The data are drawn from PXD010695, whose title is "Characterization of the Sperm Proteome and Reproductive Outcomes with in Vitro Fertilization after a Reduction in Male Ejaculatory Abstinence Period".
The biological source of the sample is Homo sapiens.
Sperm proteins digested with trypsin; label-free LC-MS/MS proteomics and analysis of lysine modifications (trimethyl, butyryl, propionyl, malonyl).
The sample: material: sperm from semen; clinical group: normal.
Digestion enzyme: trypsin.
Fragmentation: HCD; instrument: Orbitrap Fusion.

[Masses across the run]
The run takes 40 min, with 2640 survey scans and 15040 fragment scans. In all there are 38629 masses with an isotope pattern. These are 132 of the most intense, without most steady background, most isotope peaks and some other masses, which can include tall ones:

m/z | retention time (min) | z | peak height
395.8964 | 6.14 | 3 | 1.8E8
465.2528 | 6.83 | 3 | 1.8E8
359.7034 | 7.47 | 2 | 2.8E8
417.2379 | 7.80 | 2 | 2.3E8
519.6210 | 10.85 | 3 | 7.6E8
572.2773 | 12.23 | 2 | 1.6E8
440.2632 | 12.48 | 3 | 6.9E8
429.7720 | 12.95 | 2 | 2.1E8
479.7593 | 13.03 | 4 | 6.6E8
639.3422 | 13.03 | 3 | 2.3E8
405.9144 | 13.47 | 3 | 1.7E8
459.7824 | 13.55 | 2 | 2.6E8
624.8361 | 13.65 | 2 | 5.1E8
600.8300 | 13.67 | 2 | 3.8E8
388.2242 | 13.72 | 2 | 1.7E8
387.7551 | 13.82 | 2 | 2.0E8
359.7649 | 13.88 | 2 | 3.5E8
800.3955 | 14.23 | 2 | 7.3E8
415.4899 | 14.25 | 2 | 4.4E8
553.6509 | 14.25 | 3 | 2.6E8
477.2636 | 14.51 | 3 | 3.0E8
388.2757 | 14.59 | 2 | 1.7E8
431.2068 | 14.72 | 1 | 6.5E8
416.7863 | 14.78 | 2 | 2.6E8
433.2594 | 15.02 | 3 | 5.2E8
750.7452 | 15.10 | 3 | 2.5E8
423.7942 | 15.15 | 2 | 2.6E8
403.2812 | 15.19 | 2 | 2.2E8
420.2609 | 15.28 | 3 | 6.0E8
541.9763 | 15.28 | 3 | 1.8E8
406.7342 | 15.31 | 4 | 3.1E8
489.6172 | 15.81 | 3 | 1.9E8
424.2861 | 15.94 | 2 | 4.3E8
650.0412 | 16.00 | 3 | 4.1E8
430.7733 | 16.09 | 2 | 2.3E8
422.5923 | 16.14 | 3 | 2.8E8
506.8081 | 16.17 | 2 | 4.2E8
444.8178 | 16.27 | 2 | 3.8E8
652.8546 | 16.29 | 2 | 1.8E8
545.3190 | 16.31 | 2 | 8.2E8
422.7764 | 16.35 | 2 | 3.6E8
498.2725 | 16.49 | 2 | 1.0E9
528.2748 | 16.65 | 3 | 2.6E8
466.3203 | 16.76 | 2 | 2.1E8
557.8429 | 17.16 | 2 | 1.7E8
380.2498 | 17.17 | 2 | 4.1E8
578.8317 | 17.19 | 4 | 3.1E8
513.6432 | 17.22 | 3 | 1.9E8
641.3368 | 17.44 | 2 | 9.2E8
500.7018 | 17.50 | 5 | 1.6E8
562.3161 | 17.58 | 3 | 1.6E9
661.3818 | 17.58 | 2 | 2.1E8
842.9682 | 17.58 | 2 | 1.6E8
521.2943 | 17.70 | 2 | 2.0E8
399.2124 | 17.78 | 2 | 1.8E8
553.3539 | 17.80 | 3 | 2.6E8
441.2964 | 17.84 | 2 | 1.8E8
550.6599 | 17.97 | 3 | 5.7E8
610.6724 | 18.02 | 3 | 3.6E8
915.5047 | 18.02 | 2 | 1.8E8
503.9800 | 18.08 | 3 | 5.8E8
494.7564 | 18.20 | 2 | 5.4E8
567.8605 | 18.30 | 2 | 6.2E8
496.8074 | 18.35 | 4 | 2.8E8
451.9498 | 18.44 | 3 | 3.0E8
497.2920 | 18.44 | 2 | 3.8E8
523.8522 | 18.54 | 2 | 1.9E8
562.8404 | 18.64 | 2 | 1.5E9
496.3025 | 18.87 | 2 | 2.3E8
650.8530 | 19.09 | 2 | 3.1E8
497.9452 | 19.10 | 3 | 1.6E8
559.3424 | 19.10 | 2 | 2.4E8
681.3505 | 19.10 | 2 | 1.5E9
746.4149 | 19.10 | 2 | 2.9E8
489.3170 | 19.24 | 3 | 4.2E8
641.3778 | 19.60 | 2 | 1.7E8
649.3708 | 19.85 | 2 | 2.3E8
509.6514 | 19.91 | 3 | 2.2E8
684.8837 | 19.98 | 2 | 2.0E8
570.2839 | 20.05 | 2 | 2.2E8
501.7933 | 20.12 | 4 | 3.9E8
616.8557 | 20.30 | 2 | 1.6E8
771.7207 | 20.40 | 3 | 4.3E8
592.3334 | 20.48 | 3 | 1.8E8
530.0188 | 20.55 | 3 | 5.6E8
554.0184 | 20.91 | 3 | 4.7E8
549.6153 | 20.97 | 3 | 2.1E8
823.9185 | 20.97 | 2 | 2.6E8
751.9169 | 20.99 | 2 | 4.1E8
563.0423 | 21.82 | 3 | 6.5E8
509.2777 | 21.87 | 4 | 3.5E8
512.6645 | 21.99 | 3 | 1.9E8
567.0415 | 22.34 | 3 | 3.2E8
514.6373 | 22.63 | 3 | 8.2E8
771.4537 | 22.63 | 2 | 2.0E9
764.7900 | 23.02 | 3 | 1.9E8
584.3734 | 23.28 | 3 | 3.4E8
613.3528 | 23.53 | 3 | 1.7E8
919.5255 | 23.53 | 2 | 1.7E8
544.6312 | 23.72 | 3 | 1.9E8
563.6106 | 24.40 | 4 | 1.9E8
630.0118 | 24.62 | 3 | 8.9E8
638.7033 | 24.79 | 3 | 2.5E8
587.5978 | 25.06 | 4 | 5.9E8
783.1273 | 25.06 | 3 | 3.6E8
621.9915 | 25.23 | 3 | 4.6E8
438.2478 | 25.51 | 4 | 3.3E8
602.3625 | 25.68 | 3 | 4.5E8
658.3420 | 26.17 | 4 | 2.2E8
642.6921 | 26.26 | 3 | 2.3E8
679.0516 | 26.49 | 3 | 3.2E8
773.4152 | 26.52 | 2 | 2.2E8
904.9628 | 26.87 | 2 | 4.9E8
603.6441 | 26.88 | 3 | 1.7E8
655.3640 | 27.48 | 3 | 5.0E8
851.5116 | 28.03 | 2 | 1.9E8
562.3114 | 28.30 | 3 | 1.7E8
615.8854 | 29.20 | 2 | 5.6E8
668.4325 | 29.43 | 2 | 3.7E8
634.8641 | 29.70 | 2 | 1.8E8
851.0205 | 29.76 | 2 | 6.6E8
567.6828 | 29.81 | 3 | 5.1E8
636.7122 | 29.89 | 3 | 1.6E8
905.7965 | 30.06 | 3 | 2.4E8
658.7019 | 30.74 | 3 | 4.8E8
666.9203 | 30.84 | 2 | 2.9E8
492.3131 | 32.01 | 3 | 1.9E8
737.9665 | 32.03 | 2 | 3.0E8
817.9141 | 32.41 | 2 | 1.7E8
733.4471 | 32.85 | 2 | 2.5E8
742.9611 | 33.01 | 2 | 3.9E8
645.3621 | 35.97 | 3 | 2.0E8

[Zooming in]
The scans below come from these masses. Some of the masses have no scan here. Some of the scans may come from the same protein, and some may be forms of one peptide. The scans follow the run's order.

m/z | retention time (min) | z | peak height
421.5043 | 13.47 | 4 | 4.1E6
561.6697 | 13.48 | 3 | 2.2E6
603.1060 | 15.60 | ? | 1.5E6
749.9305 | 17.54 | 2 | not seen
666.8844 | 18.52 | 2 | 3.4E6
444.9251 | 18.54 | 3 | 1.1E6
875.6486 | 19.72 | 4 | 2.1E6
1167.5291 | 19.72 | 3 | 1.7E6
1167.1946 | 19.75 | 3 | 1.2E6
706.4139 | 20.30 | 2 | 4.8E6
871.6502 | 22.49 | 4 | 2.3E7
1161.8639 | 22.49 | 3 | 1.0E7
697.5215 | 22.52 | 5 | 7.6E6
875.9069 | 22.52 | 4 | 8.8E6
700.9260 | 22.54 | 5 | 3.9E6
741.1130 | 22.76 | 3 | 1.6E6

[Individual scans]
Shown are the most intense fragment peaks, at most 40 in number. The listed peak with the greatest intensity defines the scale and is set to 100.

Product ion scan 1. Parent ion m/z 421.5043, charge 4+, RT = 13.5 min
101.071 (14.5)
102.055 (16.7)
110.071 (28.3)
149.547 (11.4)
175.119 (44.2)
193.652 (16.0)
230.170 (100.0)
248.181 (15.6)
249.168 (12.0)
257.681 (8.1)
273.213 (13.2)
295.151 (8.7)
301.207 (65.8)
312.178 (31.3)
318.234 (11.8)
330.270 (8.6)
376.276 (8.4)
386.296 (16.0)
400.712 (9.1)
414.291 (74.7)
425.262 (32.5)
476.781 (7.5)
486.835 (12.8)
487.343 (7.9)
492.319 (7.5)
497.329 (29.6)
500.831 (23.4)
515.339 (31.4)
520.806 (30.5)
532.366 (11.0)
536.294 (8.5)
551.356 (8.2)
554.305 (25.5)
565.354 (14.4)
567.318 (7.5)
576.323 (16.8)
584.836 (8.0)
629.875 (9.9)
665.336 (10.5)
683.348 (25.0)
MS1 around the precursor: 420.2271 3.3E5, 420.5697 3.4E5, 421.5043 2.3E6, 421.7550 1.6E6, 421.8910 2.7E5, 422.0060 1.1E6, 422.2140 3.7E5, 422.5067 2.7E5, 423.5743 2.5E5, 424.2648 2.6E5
Matched peaks: 101.07 [imm. Q]; 102.06 [imm. E]; 110.07 [imm. H]; 175.12 [y1]; 230.17 [tag ion]; 273.21 [a1]; 295.15 [y2-NH3]; 301.21 [b1]; 312.18 [y2]; 386.30 [a2]; 414.29 [b2]; 425.26 [y3]; 487.34 [a3]; 492.32 [b5-NH3^2]; 497.33 [b3-H2O]; 500.83 [b5^2]; 515.34 [b3]; 520.81 [y6^2]; 536.29 [y4-H2O]; 554.31 [y4]; 565.35 [b6^2]; 576.32 [y7-NH3^2]; 584.84 [y7^2]; 629.88 [b7^2]; 665.34 [y5-H2O]; 683.35 [y5]
Match: [+229.1629]-AITQK[+229.1629]EEIHR (99%)

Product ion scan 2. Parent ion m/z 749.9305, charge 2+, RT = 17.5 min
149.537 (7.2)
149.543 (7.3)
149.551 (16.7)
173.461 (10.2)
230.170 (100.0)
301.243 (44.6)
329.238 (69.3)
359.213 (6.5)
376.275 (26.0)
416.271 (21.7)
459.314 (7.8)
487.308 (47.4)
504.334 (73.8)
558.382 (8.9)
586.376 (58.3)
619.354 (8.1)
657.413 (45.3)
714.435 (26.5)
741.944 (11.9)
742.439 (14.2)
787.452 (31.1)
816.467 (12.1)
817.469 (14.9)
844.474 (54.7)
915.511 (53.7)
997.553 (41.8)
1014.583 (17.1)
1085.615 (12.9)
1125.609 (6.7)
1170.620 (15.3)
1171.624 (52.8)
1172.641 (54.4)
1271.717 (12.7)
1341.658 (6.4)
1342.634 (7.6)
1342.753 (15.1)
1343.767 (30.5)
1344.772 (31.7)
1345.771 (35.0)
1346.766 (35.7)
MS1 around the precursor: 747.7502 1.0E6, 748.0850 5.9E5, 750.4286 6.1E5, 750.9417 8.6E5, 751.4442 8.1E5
Matched peaks: 230.17 [tag ion]; 301.24 [a1]; 329.24 [b1]; 376.28 [y1]; 416.27 [b2]; 459.31 [a3]; 487.31 [b3]; 504.33 [y2]; 787.45 [y5]; 844.47 [y6]
Match: [+229.1629]-VSAAPGPADQK[+229.1629] (90%)

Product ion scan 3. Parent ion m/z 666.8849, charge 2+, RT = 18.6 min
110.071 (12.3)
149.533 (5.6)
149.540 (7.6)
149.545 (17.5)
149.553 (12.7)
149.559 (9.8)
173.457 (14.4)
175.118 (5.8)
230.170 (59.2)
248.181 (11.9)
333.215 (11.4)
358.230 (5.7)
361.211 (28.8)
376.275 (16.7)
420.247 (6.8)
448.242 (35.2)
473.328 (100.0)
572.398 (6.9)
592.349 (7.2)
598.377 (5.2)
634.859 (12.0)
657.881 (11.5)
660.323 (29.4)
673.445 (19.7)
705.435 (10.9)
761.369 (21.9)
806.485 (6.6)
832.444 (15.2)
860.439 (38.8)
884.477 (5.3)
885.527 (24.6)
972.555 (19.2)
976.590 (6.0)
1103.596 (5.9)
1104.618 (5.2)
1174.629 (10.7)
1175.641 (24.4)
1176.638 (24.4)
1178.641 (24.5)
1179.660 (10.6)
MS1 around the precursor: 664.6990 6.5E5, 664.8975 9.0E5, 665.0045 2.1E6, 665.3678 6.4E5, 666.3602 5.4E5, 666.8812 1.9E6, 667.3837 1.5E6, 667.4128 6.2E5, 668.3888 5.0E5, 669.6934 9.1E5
Matched peaks: 230.17 [tag ion]; 333.22 [a1]; 361.21 [b1]; 376.28 [y1]; 420.25 [a2]; 448.24 [b2]; 473.33 [y2]; 572.40 [y3]; 657.88 [prec-H2O^2]; 660.32 [b4]; 673.45 [y4]; 761.37 [b5]; 832.44 [a6]; 860.44 [b6]; 885.53 [y6]; 972.56 [y7]
Match: [+229.1629]-MSPDTVPK[+229.1629] (99%)

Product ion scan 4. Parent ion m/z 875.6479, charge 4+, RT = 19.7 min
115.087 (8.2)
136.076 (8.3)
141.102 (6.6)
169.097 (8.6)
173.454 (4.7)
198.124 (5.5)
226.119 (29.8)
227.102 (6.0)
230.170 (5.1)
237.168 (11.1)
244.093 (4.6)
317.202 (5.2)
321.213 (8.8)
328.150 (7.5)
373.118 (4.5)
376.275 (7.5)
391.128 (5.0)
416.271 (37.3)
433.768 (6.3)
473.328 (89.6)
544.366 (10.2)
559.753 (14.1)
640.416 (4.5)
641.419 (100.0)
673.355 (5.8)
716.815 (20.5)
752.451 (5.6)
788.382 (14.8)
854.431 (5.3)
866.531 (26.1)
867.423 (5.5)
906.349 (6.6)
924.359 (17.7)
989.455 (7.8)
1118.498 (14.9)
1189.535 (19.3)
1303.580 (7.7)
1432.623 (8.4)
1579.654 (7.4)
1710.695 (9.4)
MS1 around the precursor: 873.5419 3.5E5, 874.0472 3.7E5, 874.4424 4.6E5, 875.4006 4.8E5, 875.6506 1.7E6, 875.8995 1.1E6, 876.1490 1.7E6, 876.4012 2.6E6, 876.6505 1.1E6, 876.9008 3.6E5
Matched peaks: 136.08 [imm. Y]; 141.10 [internal-PA-CO]; 169.10 [internal-PA]; 198.12 [internal-PQ-CO]; 226.12 [internal-PQ]; 227.10 [internal-PE]; 230.17 [tag ion]; 237.17 [y2^2]; 244.09 [internal-NE]; 317.20 [b1]; 321.21 [y4^2]; 328.15 [internal-PET]; 373.12 [internal-PC[+57.0215]D]; 376.28 [y1]; 391.13 [internal-NEM[+15.9949]]; 416.27 [b2]; 433.77 [y6^2]; 473.33 [y2]; 544.37 [y3]; 641.42 [y4]; 673.36 [b4]; 752.45 [y5-NH3]; 788.38 [b5]; 866.53 [y6]; 989.46 [b7]; 1118.50 [b8]; 1189.54 [b9]; 1303.58 [b10]; 1432.62 [b11]; 1579.65 [b12]; 1710.70 [b13]
Match: [+229.1629]-SVPC[+57.0215]DSNEANEM[+15.9949]MPETSSGYSDPQPAPK[+229.1629] (85%) / [+229.1629]-SVPC[+57.0215]DSNEANEMM[+15.9949]PETSSGYSDPQPAPK[+229.1629] (15%)
These differ only in where the modification sits.

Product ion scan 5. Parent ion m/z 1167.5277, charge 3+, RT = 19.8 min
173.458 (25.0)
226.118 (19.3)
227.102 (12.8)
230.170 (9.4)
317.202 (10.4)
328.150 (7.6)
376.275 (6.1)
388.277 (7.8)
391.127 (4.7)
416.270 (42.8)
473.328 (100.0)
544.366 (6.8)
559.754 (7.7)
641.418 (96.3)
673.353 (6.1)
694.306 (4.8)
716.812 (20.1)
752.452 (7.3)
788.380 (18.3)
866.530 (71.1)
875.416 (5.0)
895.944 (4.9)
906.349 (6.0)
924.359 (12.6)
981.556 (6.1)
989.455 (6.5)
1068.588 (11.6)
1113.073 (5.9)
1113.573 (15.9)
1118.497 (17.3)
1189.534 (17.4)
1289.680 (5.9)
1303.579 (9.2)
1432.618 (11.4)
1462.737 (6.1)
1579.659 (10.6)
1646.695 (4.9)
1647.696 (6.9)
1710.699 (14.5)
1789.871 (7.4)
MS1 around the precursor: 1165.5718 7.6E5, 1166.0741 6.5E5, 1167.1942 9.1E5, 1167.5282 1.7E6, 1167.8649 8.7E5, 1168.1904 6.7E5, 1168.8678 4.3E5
Matched peaks: 226.12 [internal-PQ]; 227.10 [internal-PE]; 230.17 [tag ion]; 317.20 [b1]; 328.15 [internal-PET]; 376.28 [y1]; 388.28 [a2]; 391.13 [internal-NEM[+15.9949]]; 416.27 [b2]; 473.33 [y2]; 544.37 [y3]; 641.42 [y4]; 673.35 [b4]; 752.45 [y5-NH3]; 788.38 [b5]; 866.53 [y6]; 875.42 [b6]; 981.56 [y7]; 989.46 [b7]; 1068.59 [y8]; 1118.50 [b8]; 1189.53 [b9]; 1303.58 [b10]; 1432.62 [b11]; 1462.74 [y12]; 1579.66 [b12]; 1646.70 [b13-CH4SO]; 1647.70 [b13-CH4SO iso1]; 1710.70 [b13]; 1789.87 [y15]
Match: [+229.1629]-SVPC[+57.0215]DSNEANEM[+15.9949]MPETSSGYSDPQPAPK[+229.1629] isolated at M+1 (85%) / [+229.1629]-SVPC[+57.0215]DSNEANEMM[+15.9949]PETSSGYSDPQPAPK[+229.1629] isolated at M+1 (10%)
These differ only in where the modification sits.

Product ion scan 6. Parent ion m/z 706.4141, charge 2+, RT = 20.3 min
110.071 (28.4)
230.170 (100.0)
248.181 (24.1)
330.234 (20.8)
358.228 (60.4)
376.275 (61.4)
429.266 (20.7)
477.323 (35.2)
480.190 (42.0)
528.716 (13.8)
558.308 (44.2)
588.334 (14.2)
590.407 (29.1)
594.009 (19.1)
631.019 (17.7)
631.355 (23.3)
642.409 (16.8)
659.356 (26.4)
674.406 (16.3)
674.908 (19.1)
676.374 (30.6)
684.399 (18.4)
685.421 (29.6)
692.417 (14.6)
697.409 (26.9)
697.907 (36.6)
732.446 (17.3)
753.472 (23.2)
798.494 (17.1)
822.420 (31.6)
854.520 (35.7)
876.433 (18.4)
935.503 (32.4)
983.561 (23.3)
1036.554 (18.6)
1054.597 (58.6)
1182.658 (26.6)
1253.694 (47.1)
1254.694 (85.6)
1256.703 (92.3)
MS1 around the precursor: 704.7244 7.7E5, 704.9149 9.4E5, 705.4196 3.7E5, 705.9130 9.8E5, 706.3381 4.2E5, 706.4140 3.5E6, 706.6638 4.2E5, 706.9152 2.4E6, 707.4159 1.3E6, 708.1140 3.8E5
Matched peaks: 230.17 [tag ion]; 330.23 [a1]; 358.23 [b1]; 376.28 [y1]; 429.27 [b2]; 477.32 [y2]; 558.31 [b3]; 590.41 [y3]; 659.36 [b4]; 697.41 [prec-H2O^2]; 697.91 [prec-NH3^2]; 753.47 [y4]; 822.42 [b5]; 854.52 [y5]; 935.50 [b6]; 983.56 [y6]; 1036.55 [b7]; 1054.60 [y7]
Match: [+229.1629]-QAETYLTK[+229.1629] (99%)

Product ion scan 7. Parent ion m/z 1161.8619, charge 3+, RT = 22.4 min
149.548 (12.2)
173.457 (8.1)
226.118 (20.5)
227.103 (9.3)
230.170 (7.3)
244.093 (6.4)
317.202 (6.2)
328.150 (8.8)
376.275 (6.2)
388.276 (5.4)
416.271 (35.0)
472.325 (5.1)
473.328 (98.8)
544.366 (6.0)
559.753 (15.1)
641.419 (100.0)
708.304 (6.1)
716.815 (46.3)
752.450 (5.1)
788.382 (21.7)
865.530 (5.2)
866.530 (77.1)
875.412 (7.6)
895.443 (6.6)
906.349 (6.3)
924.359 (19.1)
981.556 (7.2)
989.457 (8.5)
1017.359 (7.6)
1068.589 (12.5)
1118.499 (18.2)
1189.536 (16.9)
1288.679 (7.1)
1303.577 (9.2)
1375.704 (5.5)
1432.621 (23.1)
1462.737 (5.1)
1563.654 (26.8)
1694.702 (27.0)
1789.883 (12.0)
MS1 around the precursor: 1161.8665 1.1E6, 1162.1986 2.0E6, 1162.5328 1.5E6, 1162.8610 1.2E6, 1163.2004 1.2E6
Relative to scan 4, this peptide measures about 16.00 Da lighter. Shared peaks include that scan's b9, b10, b11, y1, y2, y3, y4 and y6. Moved by the same mass: scan 4's b12 to 1563.65, b13 to 1694.70.
Matched peaks: 226.12 [internal-PQ]; 227.10 [internal-PE]; 230.17 [tag ion]; 244.09 [internal-NE]; 317.20 [b1]; 328.15 [internal-PET]; 376.28 [y1]; 388.28 [a2]; 416.27 [b2]; 473.33 [y2]; 544.37 [y3]; 641.42 [y4]; 752.45 [y5-NH3]; 788.38 [b5]; 866.53 [y6]; 875.41 [b6]; 895.44 [y15^2]; 981.56 [y7]; 989.46 [b7]; 1068.59 [y8]; 1118.50 [b8]; 1189.54 [b9]; 1288.68 [y10]; 1303.58 [b10]; 1375.70 [y11]; 1432.62 [b11]; 1462.74 [y12]; 1563.65 [b12]; 1694.70 [b13]; 1789.88 [y15]
Match: [+229.1629]-SVPC[+57.0215]DSNEANEMMPETSSGYSDPQPAPK[+229.1629] (99%)

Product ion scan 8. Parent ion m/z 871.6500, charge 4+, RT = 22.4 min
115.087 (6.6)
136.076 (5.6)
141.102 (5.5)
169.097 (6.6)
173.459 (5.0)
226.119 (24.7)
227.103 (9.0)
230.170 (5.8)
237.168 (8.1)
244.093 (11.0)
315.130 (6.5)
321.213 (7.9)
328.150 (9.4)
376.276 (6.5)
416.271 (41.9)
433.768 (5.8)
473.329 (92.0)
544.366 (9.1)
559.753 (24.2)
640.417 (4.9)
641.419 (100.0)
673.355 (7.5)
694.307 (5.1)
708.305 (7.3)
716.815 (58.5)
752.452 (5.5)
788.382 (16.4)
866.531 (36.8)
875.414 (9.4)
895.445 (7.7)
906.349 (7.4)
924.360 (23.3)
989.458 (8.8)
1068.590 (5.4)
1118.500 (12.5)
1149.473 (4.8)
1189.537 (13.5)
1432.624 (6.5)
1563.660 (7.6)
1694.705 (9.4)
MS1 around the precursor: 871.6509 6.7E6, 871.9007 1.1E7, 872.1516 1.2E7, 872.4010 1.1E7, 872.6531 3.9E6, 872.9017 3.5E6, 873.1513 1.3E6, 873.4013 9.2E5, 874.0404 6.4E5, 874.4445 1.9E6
The same neutral mass as scan 7, in a different charge state and at about the same time. Shared peaks include that scan's b13, y1, y2, y3, y4, y6, y8 and y15^2.
Matched peaks: 136.08 [imm. Y]; 141.10 [internal-PA-CO]; 169.10 [internal-PA]; 226.12 [internal-PQ]; 227.10 [internal-PE]; 230.17 [tag ion]; 237.17 [y2^2]; 244.09 [internal-NE]; 315.13 [internal-NEA]; 321.21 [y4^2]; 328.15 [internal-PET]; 376.28 [y1]; 416.27 [b2]; 433.77 [y6^2]; 473.33 [y2]; 544.37 [y3]; 641.42 [y4]; 673.36 [b4]; 752.45 [y5-NH3]; 788.38 [b5]; 866.53 [y6]; 875.41 [b6]; 895.45 [y15^2]; 989.46 [b7]; 1068.59 [y8]; 1118.50 [b8]; 1189.54 [b9]; 1432.62 [b11]; 1563.66 [b12]; 1694.71 [b13]
Match: [+229.1629]-SVPC[+57.0215]DSNEANEMMPETSSGYSDPQPAPK[+229.1629] (99%)

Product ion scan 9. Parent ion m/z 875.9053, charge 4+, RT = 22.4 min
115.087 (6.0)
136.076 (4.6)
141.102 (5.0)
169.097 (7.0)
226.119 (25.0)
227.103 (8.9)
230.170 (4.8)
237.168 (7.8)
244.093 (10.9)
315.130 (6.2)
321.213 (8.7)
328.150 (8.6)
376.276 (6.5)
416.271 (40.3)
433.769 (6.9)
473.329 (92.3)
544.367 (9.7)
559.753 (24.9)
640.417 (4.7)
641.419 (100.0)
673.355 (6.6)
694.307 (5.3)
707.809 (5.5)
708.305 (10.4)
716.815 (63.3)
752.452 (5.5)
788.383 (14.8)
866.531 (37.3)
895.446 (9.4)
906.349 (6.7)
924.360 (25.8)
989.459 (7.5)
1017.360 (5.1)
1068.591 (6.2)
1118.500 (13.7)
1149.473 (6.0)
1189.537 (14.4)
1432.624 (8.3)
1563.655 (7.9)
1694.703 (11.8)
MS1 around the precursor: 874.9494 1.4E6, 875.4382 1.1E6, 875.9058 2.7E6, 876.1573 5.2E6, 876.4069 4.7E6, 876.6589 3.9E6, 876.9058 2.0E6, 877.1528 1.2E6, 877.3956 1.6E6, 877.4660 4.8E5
Matched peaks: 136.08 [imm. Y]; 141.10 [internal-PA-CO]; 169.10 [internal-PA]; 226.12 [internal-PQ]; 227.10 [internal-PE]; 230.17 [tag ion]; 237.17 [y2^2]; 244.09 [internal-NE]; 315.13 [internal-NEA]; 321.21 [y4^2]; 328.15 [internal-PET]; 376.28 [y1]; 416.27 [b2]; 433.77 [y6^2]; 473.33 [y2]; 544.37 [y3]; 641.42 [y4]; 673.36 [b4]; 752.45 [y5-NH3]; 788.38 [b5]; 866.53 [y6]; 895.45 [y15^2]; 989.46 [b7]; 1068.59 [y8]; 1118.50 [b8]; 1189.54 [b9]; 1432.62 [b11]; 1563.66 [b12]
Match: [+229.1629]-SVPC[+57.0215]DSNEANEMM[+15.9949]PETSSGYSDPQPAPK[+229.1629] isolated at M+1 (70%) / [+229.1629]-SVPC[+57.0215]DSNEANEM[+15.9949]MPETSSGYSDPQPAPK[+229.1629] isolated at M+1 (20%)
These differ only in where the modification sits.

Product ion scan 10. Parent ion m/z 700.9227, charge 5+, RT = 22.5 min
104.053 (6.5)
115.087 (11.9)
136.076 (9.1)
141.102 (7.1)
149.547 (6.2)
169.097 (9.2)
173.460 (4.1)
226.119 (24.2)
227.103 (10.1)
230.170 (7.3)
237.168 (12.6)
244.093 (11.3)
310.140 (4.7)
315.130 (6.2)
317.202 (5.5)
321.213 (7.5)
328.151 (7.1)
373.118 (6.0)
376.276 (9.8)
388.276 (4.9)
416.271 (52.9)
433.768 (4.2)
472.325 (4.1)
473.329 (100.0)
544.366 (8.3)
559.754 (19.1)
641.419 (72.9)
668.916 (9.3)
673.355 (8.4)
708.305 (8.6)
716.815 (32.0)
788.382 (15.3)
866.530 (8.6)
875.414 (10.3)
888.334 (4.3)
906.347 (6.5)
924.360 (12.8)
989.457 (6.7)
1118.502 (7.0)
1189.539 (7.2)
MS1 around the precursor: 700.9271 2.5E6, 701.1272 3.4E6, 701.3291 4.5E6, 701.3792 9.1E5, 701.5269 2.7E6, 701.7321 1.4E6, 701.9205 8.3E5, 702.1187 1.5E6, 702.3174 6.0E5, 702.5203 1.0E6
Matched peaks: 104.05 [imm. M]; 136.08 [imm. Y]; 141.10 [internal-PA-CO]; 169.10 [internal-PA]; 226.12 [internal-PQ]; 227.10 [internal-PE]; 230.17 [tag ion]; 237.17 [y2^2]; 244.09 [internal-NE]; 310.14 [internal-PET-H2O]; 315.13 [internal-NEA]; 317.20 [b1]; 321.21 [y4^2]; 328.15 [internal-PET]; 373.12 [internal-PC[+57.0215]D]; 376.28 [y1]; 388.28 [a2]; 416.27 [b2]; 433.77 [y6^2]; 473.33 [y2]; 544.37 [y3]; 641.42 [y4]; 673.36 [b4]; 788.38 [b5]; 866.53 [y6]; 875.41 [b6]; 989.46 [b7]; 1118.50 [b8]; 1189.54 [b9]
Match: [+229.1629]-SVPC[+57.0215]DSNEANEM[+15.9949]MPETSSGYSDPQPAPK[+229.1629] isolated at M+1 (45%) / [+229.1629]-SVPC[+57.0215]DSNEANEMM[+15.9949]PETSSGYSDPQPAPK[+229.1629] isolated at M+1 (45%)
These differ only in where the modification sits.

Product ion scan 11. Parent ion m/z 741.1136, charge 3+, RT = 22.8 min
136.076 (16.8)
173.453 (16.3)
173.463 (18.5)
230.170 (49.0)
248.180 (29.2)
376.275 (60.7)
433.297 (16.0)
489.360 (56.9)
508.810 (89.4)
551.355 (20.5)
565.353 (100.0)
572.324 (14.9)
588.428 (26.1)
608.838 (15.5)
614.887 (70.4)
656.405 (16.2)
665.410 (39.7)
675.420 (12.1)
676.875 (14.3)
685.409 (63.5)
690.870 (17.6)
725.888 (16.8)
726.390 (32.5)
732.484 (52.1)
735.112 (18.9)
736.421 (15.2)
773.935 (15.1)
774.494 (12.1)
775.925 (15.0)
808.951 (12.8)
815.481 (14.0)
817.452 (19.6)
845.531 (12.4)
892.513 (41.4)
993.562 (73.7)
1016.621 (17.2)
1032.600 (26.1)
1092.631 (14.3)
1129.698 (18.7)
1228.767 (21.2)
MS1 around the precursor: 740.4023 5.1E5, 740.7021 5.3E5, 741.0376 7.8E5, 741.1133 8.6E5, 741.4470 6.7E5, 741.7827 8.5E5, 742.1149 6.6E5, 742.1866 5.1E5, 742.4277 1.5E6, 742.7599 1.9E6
Matched peaks: 230.17 [tag ion]; 376.28 [y1]; 489.36 [y2]; 508.81 [b6^2]; 565.35 [b7^2]; 588.43 [y3]; 614.89 [b8^2]; 656.41 [b9-H2O^2]; 665.41 [b9^2]; 732.48 [y5]; 735.11 [prec-H2O^3]; 736.42 [b10-H2O^2]; 773.94 [b11^2]; 817.45 [b12^2]; 892.51 [y6]; 993.56 [y7]; 1016.62 [b6]; 1092.63 [y8]; 1129.70 [b7]; 1228.77 [b8]
Match: [+229.1629]-AK[+229.1629]TGAELVTC[+57.0215]GSVLK[+229.1629] (99%)

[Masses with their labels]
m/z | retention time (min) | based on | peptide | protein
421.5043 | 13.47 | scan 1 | [+229.1629]-AITQK[+229.1629]EEIHR | ALMS1
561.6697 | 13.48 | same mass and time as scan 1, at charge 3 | [+229.1629]-AITQK[+229.1629]EEIHR | ALMS1
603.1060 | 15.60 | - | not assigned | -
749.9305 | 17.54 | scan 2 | [+229.1629]-VSAAPGPADQK[+229.1629] | ALMS1
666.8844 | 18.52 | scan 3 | [+229.1629]-MSPDTVPK[+229.1629] | ALMS1
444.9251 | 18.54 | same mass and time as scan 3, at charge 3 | [+229.1629]-MSPDTVPK[+229.1629] | ALMS1
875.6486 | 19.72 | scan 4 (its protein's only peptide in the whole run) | [+229.1629]-SVPC[+57.0215]DSNEANEM[+15.9949]MPETSSGYSDPQPAPK[+229.1629] (site uncertain) | SPANXC (or a close relative) (rests on one peptide)
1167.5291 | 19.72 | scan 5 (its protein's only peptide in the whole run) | [+229.1629]-SVPC[+57.0215]DSNEANEM[+15.9949]MPETSSGYSDPQPAPK[+229.1629] isolated at M+1 (site uncertain) | SPANXC (or a close relative) (rests on one peptide)
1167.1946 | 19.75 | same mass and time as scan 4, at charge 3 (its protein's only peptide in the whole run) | [+229.1629]-SVPC[+57.0215]DSNEANEM[+15.9949]MPETSSGYSDPQPAPK[+229.1629] (site uncertain) | SPANXC (or a close relative) (rests on one peptide)
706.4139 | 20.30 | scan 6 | [+229.1629]-QAETYLTK[+229.1629] | ALMS1
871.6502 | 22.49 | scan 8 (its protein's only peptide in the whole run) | [+229.1629]-SVPC[+57.0215]DSNEANEMMPETSSGYSDPQPAPK[+229.1629] | SPANXC (or a close relative) (rests on one peptide)
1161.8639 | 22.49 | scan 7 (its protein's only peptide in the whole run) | [+229.1629]-SVPC[+57.0215]DSNEANEMMPETSSGYSDPQPAPK[+229.1629] | SPANXC (or a close relative) (rests on one peptide)
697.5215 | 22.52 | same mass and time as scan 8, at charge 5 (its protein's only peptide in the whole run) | [+229.1629]-SVPC[+57.0215]DSNEANEMMPETSSGYSDPQPAPK[+229.1629] | SPANXC (or a close relative) (rests on one peptide)
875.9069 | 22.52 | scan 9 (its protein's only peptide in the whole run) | [+229.1629]-SVPC[+57.0215]DSNEANEMM[+15.9949]PETSSGYSDPQPAPK[+229.1629] isolated at M+1 (site uncertain) | SPANXC (or a close relative) (rests on one peptide)
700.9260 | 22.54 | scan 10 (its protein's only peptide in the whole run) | [+229.1629]-SVPC[+57.0215]DSNEANEM[+15.9949]MPETSSGYSDPQPAPK[+229.1629] isolated at M+1 (site uncertain) | SPANXC (or a close relative) (rests on one peptide)
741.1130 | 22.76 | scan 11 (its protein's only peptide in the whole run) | [+229.1629]-AK[+229.1629]TGAELVTC[+57.0215]GSVLK[+229.1629] | SDF2L1 (rests on one peptide)

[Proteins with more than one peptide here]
- Scans 1, 2, 3 and 6: 4 peptides of Centrosome-associated protein ALMS1 (ALMS1, Q8TCU4). These scans cover residues 406-413, 463-470, 1644-1654 and 3431-3440 of its 4168 residues.